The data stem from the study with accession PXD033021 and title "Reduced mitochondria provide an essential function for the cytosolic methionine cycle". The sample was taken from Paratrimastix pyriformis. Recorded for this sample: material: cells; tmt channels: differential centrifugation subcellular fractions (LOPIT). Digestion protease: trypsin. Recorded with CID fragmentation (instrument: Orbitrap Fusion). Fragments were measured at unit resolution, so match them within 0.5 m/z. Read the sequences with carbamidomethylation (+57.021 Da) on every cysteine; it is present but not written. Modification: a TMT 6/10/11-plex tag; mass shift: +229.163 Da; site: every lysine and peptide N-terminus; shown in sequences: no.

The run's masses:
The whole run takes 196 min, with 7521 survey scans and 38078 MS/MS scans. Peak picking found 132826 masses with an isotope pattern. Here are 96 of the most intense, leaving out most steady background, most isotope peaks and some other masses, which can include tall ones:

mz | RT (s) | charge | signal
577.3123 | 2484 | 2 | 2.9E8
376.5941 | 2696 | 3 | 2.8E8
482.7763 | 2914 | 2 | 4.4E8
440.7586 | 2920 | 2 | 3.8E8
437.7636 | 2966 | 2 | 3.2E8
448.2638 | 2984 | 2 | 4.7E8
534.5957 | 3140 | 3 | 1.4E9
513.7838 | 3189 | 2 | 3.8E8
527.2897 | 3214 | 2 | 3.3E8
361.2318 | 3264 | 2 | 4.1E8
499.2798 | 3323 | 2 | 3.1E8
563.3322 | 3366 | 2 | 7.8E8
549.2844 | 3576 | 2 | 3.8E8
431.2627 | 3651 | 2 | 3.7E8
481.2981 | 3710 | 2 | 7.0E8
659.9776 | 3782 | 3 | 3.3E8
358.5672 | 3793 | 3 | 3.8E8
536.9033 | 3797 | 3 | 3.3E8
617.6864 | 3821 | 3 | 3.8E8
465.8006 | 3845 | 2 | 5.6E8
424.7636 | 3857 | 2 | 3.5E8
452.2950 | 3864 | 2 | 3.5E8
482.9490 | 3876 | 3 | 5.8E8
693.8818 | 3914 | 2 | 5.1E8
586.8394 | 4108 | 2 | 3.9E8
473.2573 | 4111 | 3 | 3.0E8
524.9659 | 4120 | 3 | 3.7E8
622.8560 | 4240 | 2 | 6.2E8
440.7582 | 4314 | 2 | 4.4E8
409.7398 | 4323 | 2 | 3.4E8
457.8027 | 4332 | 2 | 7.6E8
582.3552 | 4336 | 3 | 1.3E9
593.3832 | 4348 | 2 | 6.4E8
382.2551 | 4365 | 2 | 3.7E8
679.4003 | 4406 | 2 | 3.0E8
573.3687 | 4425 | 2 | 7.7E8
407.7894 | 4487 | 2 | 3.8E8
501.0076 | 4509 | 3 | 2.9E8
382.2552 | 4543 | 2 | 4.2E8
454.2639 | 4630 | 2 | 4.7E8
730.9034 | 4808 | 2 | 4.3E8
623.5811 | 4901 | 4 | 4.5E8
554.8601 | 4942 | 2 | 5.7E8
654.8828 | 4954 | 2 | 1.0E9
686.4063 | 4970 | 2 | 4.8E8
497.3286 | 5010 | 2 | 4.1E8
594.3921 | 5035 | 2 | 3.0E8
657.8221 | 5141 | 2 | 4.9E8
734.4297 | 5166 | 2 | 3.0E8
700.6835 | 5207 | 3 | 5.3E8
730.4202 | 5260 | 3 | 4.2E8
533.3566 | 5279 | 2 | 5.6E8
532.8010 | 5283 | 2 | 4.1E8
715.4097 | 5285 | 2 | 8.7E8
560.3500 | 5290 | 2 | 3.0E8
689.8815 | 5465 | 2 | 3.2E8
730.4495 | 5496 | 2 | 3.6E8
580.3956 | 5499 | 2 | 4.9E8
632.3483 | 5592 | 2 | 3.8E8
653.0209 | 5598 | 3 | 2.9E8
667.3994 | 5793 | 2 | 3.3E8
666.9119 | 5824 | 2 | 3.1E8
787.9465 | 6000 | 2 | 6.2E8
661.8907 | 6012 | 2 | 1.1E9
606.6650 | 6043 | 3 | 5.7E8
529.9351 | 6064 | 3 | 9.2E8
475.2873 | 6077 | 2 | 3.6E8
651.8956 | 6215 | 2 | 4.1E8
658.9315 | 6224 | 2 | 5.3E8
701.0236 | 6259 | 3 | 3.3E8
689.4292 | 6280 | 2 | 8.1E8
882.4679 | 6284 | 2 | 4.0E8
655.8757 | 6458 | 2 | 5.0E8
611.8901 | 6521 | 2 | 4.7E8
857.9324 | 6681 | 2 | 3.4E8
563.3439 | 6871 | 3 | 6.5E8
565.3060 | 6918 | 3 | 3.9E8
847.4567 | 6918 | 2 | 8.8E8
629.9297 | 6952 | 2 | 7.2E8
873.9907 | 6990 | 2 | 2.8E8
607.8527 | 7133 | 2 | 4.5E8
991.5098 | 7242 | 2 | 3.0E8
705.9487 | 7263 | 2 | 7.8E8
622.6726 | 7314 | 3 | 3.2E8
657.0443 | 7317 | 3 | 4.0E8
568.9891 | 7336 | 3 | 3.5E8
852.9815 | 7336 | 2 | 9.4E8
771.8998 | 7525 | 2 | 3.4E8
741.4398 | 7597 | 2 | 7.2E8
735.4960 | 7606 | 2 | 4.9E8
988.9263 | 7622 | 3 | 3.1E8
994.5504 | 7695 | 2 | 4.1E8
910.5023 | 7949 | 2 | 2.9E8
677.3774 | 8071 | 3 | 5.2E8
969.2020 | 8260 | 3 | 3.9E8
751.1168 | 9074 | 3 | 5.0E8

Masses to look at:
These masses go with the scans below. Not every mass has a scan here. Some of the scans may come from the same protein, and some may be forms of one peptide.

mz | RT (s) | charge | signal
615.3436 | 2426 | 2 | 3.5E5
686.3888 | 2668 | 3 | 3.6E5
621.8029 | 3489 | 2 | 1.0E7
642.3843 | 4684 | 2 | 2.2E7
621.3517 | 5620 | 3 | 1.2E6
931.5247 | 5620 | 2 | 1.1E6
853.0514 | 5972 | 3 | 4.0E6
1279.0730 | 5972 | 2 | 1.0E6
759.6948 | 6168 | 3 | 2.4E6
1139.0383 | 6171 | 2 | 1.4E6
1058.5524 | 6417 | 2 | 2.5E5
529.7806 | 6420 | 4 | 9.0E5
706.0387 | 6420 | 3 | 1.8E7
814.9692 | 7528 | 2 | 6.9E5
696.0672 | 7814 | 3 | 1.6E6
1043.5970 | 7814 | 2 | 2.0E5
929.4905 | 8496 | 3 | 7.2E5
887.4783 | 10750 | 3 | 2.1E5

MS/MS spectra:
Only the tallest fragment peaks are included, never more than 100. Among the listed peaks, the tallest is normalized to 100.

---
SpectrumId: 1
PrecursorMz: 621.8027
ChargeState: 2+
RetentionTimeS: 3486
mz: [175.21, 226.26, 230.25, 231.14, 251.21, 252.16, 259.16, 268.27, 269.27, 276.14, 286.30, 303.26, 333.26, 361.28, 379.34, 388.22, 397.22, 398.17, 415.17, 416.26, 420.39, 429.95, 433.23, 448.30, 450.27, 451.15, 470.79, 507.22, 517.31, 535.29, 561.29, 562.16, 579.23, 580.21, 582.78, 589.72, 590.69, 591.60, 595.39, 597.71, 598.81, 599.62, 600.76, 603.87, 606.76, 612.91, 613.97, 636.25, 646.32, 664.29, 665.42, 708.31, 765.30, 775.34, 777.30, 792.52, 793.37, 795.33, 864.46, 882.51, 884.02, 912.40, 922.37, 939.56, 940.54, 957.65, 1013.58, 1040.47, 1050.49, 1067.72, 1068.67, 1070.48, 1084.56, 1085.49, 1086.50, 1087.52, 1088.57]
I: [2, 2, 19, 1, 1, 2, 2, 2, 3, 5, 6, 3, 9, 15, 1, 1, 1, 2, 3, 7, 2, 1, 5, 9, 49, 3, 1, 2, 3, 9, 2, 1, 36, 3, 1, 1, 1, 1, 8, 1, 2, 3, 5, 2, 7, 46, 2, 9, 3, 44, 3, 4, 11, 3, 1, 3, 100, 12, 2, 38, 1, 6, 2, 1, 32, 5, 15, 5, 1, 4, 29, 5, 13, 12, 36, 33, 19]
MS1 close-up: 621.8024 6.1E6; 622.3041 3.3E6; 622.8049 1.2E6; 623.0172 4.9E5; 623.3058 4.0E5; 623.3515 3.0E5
Assignment: MSSEEFQR
Reliability: 0.99
Competing matches: none
Protein: DNA sliding clamp PCNA (PAPYR_299, A0ABQ8UY56)
Annotation:
y2-NH3: 286.30
y2: 303.26
a1: 333.26
b1: 361.28
a2: 420.39
b2: 448.30
y3: 450.27
y3 13C: 451.15
b3-H2O: 517.31
b3: 535.29
y4-H2O: 561.29
y4: 579.23
y4 13C: 580.21
precursor-H2O++: 612.91
a4: 636.25
b4-H2O: 646.32
b4: 664.29
b4 13C: 665.42
y5: 708.31
a5: 765.30
b5-H2O: 775.34
b5: 793.37
y6: 795.33
y7: 882.51
a6: 912.40
b6: 940.54
a7: 1040.47
b7: 1068.67

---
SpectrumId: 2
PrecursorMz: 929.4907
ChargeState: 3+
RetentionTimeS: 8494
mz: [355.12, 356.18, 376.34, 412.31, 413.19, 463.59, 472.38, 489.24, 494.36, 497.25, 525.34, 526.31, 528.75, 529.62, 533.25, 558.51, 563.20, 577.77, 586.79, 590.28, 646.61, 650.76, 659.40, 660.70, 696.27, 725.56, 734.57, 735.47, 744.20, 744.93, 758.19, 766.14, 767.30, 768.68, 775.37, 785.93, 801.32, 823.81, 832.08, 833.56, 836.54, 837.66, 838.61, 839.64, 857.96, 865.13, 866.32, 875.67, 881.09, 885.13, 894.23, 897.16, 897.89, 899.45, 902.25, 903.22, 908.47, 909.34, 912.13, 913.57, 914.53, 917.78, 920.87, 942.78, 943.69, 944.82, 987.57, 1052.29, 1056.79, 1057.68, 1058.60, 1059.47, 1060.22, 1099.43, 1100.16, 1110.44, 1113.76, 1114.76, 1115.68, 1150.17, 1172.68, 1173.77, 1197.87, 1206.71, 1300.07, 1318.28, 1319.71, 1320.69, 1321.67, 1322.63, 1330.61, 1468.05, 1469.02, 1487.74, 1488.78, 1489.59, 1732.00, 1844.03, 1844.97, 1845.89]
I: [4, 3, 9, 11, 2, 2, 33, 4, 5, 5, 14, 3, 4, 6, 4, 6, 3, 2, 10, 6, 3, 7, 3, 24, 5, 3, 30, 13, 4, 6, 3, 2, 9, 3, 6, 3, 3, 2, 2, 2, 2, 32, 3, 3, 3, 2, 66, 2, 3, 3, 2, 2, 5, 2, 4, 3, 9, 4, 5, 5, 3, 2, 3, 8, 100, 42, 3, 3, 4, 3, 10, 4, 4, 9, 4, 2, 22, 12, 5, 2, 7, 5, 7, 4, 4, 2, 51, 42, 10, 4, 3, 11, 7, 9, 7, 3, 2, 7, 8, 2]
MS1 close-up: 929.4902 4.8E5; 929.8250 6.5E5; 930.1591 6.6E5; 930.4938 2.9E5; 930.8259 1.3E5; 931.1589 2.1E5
Assignment: TSDYAYGAGGFPAWGIPANATLK
Reliability: 0.99
Competing matches: none
Protein: peptidylprolyl isomerase (PAPYR_5019, A0ABQ8UNS6)
Annotation:
y1: 376.34
y7++ or y2-NH3: 472.38
b10++: 586.79
b11++: 660.70
y12++: 734.57
y14++: 836.54
b14++: 837.66
y15++: 865.13
b15++: 866.32
y7: 943.69
y7 13C: 944.82
b7: 987.57
y8: 1056.79
b8: 1058.60
b8 13C: 1059.47
b20++: 1099.43
y9: 1113.76
y9 13C: 1114.76
b10: 1172.68
b10 13C: 1173.77
b11: 1319.71
b11 13C: 1320.69
y12: 1468.05
y12 13C: 1469.02
b13: 1487.74
b13 13C: 1488.78
b16: 1844.03
b16 13C: 1844.97

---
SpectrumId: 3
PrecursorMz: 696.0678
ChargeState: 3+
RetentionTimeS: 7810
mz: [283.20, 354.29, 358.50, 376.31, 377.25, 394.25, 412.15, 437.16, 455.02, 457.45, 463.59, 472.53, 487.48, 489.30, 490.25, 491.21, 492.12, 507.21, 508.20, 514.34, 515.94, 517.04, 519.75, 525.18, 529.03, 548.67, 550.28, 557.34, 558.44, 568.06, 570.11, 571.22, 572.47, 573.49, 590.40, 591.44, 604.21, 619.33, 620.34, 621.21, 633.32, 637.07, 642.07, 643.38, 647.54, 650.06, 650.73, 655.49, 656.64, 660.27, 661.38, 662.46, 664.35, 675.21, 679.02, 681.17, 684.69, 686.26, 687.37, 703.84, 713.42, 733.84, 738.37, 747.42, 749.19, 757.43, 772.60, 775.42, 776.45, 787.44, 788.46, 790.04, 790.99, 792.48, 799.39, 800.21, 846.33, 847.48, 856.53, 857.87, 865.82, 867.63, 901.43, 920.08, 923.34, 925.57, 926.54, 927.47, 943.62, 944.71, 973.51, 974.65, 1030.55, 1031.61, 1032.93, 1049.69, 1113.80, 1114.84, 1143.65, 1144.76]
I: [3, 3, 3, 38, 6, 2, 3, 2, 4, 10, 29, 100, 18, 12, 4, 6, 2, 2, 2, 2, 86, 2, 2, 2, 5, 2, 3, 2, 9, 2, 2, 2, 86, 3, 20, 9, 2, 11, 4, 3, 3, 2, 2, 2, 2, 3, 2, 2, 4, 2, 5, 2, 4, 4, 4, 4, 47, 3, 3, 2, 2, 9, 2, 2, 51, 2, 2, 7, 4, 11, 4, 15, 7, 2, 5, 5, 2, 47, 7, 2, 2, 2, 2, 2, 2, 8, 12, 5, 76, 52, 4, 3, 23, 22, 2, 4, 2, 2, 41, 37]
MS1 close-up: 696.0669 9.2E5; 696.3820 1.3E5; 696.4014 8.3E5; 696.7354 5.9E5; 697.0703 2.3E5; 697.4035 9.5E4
Relative to scan 2, the neutral mass is about 700.27 Da lighter. The peaks in common include scan 2's y1 and y7. Moved by the same mass, divided by the ion's charge: scan 2's b11 to 619.33 (b5 here), b13 to 787.44 (b7 here), b14++ to 487.48 (b8++ here), b15++ to 515.94 (b9++ here), b16 to 1143.65 (b10 here).
Assignment: GAGGFPAWGIPANATLK
Reliability: 0.99
Competing matches: none
Protein: peptidylprolyl isomerase (PAPYR_5019, A0ABQ8UNS6)
Annotation:
y1: 376.31
y1 13C: 377.25
y7++: 472.53
b8++: 487.48
y2: 489.30
y2 13C: 490.25
b9++: 515.94
y8++: 529.03
y9++: 557.34
b10++: 572.47
y3: 590.40
y3 13C: 591.44
b5: 619.33
b5 13C: 620.34
y4: 661.38
y4 13C: 662.46
b13++: 713.42
b14++: 749.19
y5: 775.42
y5 13C: 776.45
b7: 787.44
b7 13C: 788.46
y7-H2O: 925.57
y7-NH3: 926.54
y7-NH3 13C: 927.47
y7: 943.62
y7 13C: 944.71
b8: 973.51
b8 13C: 974.65
b9: 1030.55
b10: 1143.65

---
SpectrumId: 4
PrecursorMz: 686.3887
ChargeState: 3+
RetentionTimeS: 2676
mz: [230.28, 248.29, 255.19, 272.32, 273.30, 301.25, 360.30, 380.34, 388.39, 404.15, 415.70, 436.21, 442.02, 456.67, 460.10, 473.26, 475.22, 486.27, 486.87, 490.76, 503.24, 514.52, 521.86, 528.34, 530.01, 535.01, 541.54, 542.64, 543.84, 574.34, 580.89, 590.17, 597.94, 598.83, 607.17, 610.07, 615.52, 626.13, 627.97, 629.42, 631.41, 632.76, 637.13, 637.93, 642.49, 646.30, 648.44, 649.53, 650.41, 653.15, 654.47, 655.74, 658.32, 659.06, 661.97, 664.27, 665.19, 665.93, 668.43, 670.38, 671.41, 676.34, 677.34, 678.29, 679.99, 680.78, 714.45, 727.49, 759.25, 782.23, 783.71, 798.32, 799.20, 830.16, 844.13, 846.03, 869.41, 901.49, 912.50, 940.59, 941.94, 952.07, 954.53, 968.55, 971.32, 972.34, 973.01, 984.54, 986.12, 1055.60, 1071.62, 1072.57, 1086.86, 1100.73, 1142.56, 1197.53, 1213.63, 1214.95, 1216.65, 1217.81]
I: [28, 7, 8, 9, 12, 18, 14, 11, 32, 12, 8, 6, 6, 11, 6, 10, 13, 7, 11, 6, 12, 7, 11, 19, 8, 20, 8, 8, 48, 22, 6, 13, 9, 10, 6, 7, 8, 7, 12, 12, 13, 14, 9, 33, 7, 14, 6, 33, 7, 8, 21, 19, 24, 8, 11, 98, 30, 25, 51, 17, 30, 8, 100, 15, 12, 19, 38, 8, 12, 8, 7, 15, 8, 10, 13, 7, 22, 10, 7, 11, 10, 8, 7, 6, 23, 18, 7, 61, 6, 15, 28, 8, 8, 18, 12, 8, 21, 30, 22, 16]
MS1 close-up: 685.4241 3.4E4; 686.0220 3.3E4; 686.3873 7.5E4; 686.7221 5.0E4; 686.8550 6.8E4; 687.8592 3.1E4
Assignment: unassigned

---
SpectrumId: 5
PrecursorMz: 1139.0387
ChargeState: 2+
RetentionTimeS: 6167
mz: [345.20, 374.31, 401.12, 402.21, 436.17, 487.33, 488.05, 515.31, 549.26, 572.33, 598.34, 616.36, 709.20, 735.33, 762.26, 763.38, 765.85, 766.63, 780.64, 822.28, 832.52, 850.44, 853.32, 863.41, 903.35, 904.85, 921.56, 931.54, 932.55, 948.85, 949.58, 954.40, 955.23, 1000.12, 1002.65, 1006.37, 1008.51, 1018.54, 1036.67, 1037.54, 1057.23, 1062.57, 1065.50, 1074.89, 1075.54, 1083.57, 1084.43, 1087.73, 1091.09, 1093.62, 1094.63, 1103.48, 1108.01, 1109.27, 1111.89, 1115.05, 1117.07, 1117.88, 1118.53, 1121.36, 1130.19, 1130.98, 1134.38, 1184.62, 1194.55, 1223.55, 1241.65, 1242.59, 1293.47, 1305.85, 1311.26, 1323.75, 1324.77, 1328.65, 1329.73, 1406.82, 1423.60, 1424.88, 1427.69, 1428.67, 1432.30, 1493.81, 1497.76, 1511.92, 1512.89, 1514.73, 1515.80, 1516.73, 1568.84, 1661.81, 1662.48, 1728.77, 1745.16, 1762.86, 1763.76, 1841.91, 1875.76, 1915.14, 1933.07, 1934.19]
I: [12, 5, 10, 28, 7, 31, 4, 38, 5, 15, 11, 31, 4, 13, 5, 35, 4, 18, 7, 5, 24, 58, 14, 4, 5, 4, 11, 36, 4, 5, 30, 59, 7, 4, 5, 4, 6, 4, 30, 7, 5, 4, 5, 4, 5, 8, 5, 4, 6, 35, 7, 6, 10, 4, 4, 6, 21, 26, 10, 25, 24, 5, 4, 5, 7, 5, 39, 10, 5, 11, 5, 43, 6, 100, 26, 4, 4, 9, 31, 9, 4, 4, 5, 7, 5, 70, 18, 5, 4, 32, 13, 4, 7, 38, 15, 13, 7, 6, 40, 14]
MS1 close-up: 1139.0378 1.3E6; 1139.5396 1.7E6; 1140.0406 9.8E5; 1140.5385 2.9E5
Assignment: DGITFSVSGTETSGCITCR
Reliability: 0.99
Competing matches: none
Protein: DNA sliding clamp PCNA (PAPYR_299, A0ABQ8UY56)
Annotation:
b1: 345.20
a2: 374.31
b2: 402.21
y3: 436.17
a3: 487.33
b3: 515.31
y4: 549.26
b4-H2O: 598.34
b4: 616.36
a5: 735.33
b5: 763.38
b6-H2O: 832.52
b6: 850.44
y7: 853.32
a7: 921.56
b7-H2O: 931.54
b7: 949.58
y8: 954.40
y8 13C: 955.23
b8-H2O: 1018.54
b8: 1036.67
b8 13C: 1037.54
y9-H2O: 1065.50
b9-H2O: 1075.54
y9: 1083.57
y9 13C: 1084.43
b9: 1093.62
b9 13C: 1094.63
precursor-H2O++: 1130.19
y10: 1184.62
b10: 1194.55
y11-H2O: 1223.55
y11: 1241.65
y11 13C: 1242.59
b11-H2O: 1305.85
b11: 1323.75
b11 13C: 1324.77
y12: 1328.65
y12 13C: 1329.73
b12-H2O: 1406.82
b12: 1424.88
y13: 1427.69
y13 13C: 1428.67
b13-H2O: 1493.81
y14-NH3: 1497.76
b13: 1511.92
b13 13C: 1512.89
y14: 1514.73
y14 13C: 1515.80
b14: 1568.84
y15: 1661.81
b15: 1728.77
y16: 1762.86
y16 13C: 1763.76
b16: 1841.91
y18: 1933.07
y18 13C: 1934.19

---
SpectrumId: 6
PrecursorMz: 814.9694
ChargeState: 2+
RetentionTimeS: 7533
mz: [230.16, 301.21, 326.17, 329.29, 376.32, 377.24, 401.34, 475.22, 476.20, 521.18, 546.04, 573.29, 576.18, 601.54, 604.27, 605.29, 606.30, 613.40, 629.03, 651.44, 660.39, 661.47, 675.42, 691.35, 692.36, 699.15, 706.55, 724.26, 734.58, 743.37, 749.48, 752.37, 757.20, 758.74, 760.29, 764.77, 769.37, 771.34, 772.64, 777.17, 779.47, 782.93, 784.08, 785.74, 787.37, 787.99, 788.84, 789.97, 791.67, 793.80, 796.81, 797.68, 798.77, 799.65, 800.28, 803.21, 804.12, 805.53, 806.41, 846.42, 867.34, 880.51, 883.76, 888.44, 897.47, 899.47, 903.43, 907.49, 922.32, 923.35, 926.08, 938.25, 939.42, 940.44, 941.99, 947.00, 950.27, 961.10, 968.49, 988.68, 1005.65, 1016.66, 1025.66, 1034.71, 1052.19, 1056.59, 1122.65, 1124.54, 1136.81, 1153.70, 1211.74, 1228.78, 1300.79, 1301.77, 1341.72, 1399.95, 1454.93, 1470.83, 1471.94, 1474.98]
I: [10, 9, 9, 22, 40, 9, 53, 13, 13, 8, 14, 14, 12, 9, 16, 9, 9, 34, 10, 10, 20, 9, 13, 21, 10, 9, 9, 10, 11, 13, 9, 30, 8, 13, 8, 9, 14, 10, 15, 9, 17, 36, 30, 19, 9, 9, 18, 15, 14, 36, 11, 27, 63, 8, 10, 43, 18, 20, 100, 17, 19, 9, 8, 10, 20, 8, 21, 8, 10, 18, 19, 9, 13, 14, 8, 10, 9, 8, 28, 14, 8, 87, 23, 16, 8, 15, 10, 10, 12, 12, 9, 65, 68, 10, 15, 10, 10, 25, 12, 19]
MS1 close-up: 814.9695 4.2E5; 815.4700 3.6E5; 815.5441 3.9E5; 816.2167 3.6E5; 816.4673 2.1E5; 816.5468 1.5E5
Assignment: VFQQNGLPDILR
Reliability: 0.99
Competing matches: none
Protein: SAP domain-containing protein (PAPYR_7954, A0ABQ8UHC8)
Annotation:
a1: 301.21
b1: 329.29
y3: 401.34
b3: 604.27
y5: 613.40
precursor-H2O++: 806.41
b5: 846.42
y8-NH3: 880.51
y8: 897.47
b7: 1016.66
y9: 1025.66
y10: 1153.70
b9: 1228.78
y11: 1300.79
y11 13C: 1301.77
b10: 1341.72
b11: 1454.93

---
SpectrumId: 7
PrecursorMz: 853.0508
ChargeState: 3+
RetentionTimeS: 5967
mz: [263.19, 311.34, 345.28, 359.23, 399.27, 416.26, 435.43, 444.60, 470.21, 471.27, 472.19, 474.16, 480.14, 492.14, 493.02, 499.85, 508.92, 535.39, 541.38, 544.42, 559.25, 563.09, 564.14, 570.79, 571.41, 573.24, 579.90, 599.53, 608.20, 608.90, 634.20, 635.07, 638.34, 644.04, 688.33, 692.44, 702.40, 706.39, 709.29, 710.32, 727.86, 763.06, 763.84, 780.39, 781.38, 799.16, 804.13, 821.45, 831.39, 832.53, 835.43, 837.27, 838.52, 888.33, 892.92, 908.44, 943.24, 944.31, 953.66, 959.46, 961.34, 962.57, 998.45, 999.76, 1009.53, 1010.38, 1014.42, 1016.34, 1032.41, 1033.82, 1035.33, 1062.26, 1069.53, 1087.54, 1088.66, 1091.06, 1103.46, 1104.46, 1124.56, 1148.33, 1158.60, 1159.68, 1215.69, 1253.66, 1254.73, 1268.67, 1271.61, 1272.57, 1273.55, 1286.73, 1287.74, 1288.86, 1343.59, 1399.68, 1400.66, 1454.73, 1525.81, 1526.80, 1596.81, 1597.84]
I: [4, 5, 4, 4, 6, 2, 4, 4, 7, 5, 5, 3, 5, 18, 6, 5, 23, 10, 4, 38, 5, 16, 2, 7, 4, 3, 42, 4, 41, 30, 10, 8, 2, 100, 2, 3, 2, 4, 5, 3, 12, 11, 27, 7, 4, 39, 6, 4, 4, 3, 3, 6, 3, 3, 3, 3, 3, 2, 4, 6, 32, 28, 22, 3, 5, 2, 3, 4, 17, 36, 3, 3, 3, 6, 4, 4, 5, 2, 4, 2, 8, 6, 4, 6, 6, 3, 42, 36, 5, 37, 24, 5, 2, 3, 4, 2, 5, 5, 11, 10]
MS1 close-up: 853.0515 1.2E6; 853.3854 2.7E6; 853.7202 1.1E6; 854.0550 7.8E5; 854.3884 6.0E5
Assignment: IDDEEGAGAAGAPAAAPTEAAGGDDE
Reliability: 0.99
Competing matches: none
Protein: DNA sliding clamp PCNA (PAPYR_299, A0ABQ8UY56)
Annotation:
y2: 263.19
y5-H2O: 474.16
y5: 492.14
y5 13C: 493.02
b8++: 508.92
b9++: 544.42
y6: 563.09
y6 13C: 564.14
b3: 573.24
b10++: 579.90
b11++: 608.20
y7: 634.20
b12++: 644.04
b4: 702.40
b14++: 727.86
y8: 763.06
b15++: 763.84
b16++: 799.16
b5: 831.39
b6: 888.33
b7: 959.46
y10: 961.34
b8-H2O or b20++: 998.45
y11-H2O: 1014.42
b8: 1016.34
y11: 1032.41
b21++: 1033.82
b9-H2O: 1069.53
b9: 1087.54
b9 13C: 1088.66
y12: 1103.46
y12 13C: 1104.46
b10: 1158.60
b10 13C: 1159.68
b11: 1215.69
b12-H2O: 1268.67
y14: 1271.61
y14 13C: 1272.57
b12: 1286.73
b12 13C: 1287.74
y16: 1399.68
b14: 1454.73
b15: 1525.81
b15 13C: 1526.80
b16: 1596.81
b16 13C: 1597.84

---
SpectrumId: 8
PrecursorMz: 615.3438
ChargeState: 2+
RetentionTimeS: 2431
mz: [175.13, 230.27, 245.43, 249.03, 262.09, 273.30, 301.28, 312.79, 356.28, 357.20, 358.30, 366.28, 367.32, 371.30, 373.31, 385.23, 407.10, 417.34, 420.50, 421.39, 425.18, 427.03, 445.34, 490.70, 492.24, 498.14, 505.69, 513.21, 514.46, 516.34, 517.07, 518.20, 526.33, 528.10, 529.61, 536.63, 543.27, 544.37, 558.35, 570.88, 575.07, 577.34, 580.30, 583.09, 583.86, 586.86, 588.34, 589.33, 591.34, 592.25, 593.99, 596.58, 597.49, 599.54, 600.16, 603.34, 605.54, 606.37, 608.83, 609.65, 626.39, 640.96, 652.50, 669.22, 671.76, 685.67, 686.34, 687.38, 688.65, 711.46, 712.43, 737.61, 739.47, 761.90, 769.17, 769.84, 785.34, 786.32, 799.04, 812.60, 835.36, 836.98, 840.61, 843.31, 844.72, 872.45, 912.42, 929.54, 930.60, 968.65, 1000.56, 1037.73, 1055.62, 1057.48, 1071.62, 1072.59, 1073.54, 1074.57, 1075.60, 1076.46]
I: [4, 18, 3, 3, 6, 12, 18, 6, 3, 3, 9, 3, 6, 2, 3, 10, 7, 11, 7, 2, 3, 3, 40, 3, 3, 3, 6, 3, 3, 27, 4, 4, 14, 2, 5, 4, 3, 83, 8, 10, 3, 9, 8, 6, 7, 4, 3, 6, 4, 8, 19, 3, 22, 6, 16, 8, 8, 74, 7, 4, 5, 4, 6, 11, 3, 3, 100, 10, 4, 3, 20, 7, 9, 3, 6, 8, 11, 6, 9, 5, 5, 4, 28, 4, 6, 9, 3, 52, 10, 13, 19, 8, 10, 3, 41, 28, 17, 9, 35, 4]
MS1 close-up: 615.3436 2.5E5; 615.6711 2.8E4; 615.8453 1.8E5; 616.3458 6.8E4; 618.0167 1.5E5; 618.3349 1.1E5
Assignment: AGSVPAGAQSR
Reliability: 0.99
Competing matches: none
Protein: SAP domain-containing protein (PAPYR_7954, A0ABQ8UHC8)
Annotation:
y1: 175.13
a1: 273.30
b1: 301.28
b2: 358.30
y3-NH3: 373.31
a3: 417.34
b3: 445.34
a4: 516.34
b4-H2O: 526.33
b4: 544.37
y6: 589.33
precursor-H2O++: 606.37
y7: 686.34
y7 13C: 687.38
b6: 712.43
y8: 785.34
y8 13C: 786.32
b8: 840.61
y9: 872.45
y10: 929.54
y10 13C: 930.60
b9: 968.65
b10: 1055.62

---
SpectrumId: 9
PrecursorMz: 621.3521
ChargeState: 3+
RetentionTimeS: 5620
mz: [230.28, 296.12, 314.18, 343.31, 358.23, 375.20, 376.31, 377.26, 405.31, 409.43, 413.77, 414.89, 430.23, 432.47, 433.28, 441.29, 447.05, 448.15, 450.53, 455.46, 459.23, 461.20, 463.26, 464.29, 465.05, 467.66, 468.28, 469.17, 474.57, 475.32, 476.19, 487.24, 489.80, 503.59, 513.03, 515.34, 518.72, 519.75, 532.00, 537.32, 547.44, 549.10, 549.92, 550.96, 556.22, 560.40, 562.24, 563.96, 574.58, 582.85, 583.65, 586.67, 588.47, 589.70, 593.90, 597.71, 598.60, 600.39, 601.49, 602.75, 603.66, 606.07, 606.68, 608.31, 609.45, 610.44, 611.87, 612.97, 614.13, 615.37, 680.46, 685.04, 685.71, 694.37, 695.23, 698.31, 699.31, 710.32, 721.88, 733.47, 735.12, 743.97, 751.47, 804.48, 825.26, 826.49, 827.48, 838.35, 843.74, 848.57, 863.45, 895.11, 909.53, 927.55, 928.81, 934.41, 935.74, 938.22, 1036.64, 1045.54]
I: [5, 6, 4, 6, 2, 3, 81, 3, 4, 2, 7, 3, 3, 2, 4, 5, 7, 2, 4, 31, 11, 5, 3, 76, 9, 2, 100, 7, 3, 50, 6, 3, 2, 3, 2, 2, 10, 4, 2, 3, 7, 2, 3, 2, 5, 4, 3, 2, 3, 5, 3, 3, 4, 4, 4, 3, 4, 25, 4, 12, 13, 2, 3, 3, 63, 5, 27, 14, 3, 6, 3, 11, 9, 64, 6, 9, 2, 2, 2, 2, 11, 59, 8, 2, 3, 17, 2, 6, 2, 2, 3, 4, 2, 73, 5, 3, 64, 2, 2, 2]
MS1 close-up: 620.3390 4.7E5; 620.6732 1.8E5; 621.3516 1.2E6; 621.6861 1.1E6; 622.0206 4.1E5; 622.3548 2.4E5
Assignment: ISGPNQTPSEFVK
Reliability: 0.99
Competing matches: none
Protein: peptidylprolyl isomerase (PAPYR_5019, A0ABQ8UNS6)
Annotation:
b1: 343.31
y1: 376.31
y1 13C: 377.26
b2: 430.23
b7-H2O++: 455.46
y6-H2O++ or a3: 459.23
b7++: 464.29
y6++: 468.28
y2: 475.32
y2 13C: 476.19
b3: 487.24
y7++: 518.72
y8++: 582.85
b10-H2O++: 611.87
b5-H2O: 680.46
b11++: 694.37
b5: 698.31
b5 13C: 699.31
b12-H2O++: 735.12
b12++: 743.97
y4: 751.47
b6: 826.49
b6 13C: 827.48
b7-H2O: 909.53
b7: 927.55
y6: 935.74
y7: 1036.64

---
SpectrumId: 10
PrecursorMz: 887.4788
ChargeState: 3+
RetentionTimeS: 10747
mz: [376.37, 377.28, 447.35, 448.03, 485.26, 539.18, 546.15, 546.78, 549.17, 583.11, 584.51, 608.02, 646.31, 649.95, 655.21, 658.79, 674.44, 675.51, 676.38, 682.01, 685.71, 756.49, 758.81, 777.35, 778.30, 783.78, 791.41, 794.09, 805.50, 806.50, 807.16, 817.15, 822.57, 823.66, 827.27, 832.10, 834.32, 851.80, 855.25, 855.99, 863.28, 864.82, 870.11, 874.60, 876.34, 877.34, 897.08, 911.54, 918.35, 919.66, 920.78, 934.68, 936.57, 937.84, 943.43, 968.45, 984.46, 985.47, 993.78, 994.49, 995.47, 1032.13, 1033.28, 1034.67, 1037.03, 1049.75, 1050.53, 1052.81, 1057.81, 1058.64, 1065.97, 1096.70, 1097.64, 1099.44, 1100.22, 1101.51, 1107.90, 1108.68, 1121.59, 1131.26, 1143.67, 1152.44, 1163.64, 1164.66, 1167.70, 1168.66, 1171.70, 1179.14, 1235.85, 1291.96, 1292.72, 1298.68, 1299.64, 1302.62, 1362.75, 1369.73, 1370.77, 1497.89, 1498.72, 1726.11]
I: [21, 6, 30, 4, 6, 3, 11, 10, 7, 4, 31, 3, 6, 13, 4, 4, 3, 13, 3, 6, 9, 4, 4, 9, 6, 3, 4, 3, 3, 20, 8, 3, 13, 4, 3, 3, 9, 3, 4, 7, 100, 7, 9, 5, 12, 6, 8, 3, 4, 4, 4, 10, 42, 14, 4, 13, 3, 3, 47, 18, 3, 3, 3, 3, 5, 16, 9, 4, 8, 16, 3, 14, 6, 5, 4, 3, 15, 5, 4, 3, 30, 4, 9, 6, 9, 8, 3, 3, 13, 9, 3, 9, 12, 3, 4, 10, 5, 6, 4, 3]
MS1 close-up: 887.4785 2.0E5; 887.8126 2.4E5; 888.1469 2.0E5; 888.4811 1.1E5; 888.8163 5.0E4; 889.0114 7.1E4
Assignment: FYDSLLQAMAQNINFEVAK
Reliability: 0.99
Competing matches: none
Protein: peptidylprolyl isomerase (PAPYR_5019, A0ABQ8UNS6)
Annotation:
y1: 376.37
y2: 447.35
b8++: 584.51
b9++: 649.95
y4: 675.51
y10++: 682.01
b10++: 685.71
y5-NH3: 805.50
b12++: 806.50
y5: 822.57
y5 13C: 823.66
b13++: 863.28
y6: 936.57
b15++: 993.78
y7: 1049.75
b7: 1096.70
b7 13C: 1097.64
b17++: 1107.90
y8: 1163.64
y8 13C: 1164.66
b8: 1167.70
b8 13C: 1168.66
b9: 1298.68
y10: 1362.75
b10: 1369.73
b10 13C: 1370.77
b11: 1497.89
b11 13C: 1498.72

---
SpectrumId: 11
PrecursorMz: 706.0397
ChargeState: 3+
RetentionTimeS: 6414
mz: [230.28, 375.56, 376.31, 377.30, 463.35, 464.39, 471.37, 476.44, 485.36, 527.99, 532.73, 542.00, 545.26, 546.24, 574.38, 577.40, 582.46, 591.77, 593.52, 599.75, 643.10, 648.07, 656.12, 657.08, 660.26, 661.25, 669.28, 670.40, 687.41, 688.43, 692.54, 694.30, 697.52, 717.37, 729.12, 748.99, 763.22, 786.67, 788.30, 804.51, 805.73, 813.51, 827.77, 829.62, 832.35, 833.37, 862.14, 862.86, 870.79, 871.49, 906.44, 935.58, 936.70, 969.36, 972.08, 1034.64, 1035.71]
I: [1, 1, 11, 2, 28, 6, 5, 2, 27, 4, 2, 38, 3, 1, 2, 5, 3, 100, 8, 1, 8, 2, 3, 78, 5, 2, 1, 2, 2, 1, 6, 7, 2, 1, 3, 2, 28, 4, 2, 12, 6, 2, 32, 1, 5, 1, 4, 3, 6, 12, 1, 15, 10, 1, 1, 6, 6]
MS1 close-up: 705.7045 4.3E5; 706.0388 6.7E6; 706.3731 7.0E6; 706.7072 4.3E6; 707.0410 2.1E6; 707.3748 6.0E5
Assignment: AEDDGDHLVMVIESK
Reliability: 0.99
Competing matches: none
Protein: DNA sliding clamp PCNA (PAPYR_299, A0ABQ8UY56)
Annotation:
y1: 376.31
y1 13C: 377.30
y2: 463.35
y2 13C: 464.39
b7++: 485.36
b8++: 542.00
b3: 545.26
b3 13C: 546.24
b9-H2O++: 582.46
b9++: 591.77
y9++: 643.10
b10++: 657.08
b4: 660.26
b4 13C: 661.25
y4-H2O: 687.41
b5: 717.37
y11++: 729.12
b12++: 763.22
y5: 804.51
b13++: 827.77
b6: 832.35
b6 13C: 833.37
y6: 935.58
y6 13C: 936.70
y7: 1034.64

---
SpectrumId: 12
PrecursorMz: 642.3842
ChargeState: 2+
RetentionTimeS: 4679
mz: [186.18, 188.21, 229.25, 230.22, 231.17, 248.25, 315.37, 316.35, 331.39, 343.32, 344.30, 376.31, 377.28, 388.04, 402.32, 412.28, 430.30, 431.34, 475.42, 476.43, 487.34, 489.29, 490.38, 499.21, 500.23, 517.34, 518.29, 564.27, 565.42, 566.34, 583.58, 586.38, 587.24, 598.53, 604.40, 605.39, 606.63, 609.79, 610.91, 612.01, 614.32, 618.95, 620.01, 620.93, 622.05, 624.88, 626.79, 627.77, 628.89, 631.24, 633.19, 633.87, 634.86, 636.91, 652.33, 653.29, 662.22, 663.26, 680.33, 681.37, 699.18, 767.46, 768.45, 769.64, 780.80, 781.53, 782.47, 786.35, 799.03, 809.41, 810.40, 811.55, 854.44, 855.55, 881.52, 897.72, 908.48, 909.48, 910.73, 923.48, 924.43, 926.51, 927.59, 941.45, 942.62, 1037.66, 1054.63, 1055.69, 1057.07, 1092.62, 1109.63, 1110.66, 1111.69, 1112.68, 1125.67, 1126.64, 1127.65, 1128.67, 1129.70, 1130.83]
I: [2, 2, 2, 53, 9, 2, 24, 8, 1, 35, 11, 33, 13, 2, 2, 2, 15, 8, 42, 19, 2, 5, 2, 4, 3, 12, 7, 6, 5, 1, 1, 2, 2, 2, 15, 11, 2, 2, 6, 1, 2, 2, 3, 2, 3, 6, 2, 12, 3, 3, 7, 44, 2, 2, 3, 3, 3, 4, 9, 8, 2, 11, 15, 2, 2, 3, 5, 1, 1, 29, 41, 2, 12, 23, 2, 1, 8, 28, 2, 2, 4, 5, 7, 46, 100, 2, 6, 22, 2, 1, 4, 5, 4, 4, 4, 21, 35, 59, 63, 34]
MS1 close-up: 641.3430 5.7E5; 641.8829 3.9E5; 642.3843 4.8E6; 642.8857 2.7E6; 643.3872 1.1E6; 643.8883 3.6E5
Assignment: ISSYEVK
Reliability: 0.99
Competing matches: none
Protein: DNA sliding clamp PCNA (PAPYR_299, A0ABQ8UY56)
Annotation:
a1: 315.37
b1: 343.32
y1: 376.31
a2: 402.32
b2-H2O: 412.28
b2: 430.30
y2: 475.42
a3: 489.29
b3: 517.34
y3-H2O: 586.38
y3: 604.40
precursor-H2O++: 633.87
b4: 680.33
y4: 767.46
b5: 809.41
y5: 854.44
b6: 908.48
y6-NH3: 924.43
y6: 941.45

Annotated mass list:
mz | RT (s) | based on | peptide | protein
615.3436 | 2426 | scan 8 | AGSVPAGAQSR | SAP domain-containing protein (A0ABQ8UHC8)
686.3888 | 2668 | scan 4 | unlabelled | -
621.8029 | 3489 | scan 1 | MSSEEFQR | DNA sliding clamp PCNA (A0ABQ8UY56)
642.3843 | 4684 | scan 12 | ISSYEVK | DNA sliding clamp PCNA (A0ABQ8UY56)
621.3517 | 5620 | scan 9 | ISGPNQTPSEFVK | peptidylprolyl isomerase (A0ABQ8UNS6)
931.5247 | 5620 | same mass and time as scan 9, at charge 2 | ISGPNQTPSEFVK | peptidylprolyl isomerase (A0ABQ8UNS6)
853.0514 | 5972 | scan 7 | IDDEEGAGAAGAPAAAPTEAAGGDDE | DNA sliding clamp PCNA (A0ABQ8UY56)
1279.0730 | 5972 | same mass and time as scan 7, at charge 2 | IDDEEGAGAAGAPAAAPTEAAGGDDE | DNA sliding clamp PCNA (A0ABQ8UY56)
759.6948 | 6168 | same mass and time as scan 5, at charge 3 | DGITFSVSGTETSGCITCR | DNA sliding clamp PCNA (A0ABQ8UY56)
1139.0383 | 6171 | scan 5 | DGITFSVSGTETSGCITCR | DNA sliding clamp PCNA (A0ABQ8UY56)
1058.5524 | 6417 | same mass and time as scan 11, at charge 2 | AEDDGDHLVMVIESK | DNA sliding clamp PCNA (A0ABQ8UY56)
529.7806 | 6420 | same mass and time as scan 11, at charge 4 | AEDDGDHLVMVIESK | DNA sliding clamp PCNA (A0ABQ8UY56)
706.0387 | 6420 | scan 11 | AEDDGDHLVMVIESK | DNA sliding clamp PCNA (A0ABQ8UY56)
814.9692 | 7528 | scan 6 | VFQQNGLPDILR | SAP domain-containing protein (A0ABQ8UHC8)
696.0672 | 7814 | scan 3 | GAGGFPAWGIPANATLK | peptidylprolyl isomerase (A0ABQ8UNS6)
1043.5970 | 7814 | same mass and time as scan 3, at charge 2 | GAGGFPAWGIPANATLK | peptidylprolyl isomerase (A0ABQ8UNS6)
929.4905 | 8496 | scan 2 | TSDYAYGAGGFPAWGIPANATLK | peptidylprolyl isomerase (A0ABQ8UNS6)
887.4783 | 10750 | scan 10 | FYDSLLQAMAQNINFEVAK | peptidylprolyl isomerase (A0ABQ8UNS6)

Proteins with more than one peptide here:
- Scans 1, 5, 7, 11 and 12: 5 peptides of DNA sliding clamp PCNA (PAPYR_299, A0ABQ8UY56). These scans cover residues 92-106, 111-117, 139-146, 165-183 and 255-280 of its 280 residues.
- Scans 2, 3, 9 and 10: 4 peptides of peptidylprolyl isomerase (PAPYR_5019, A0ABQ8UNS6). These scans cover residues 84-96, 188-206 and 526-548 of its 557 residues.
- Scans 6 and 8: 2 peptides of SAP domain-containing protein (PAPYR_7954, A0ABQ8UHC8). These scans cover residues 536-547 and 968-978 of its 1196 residues.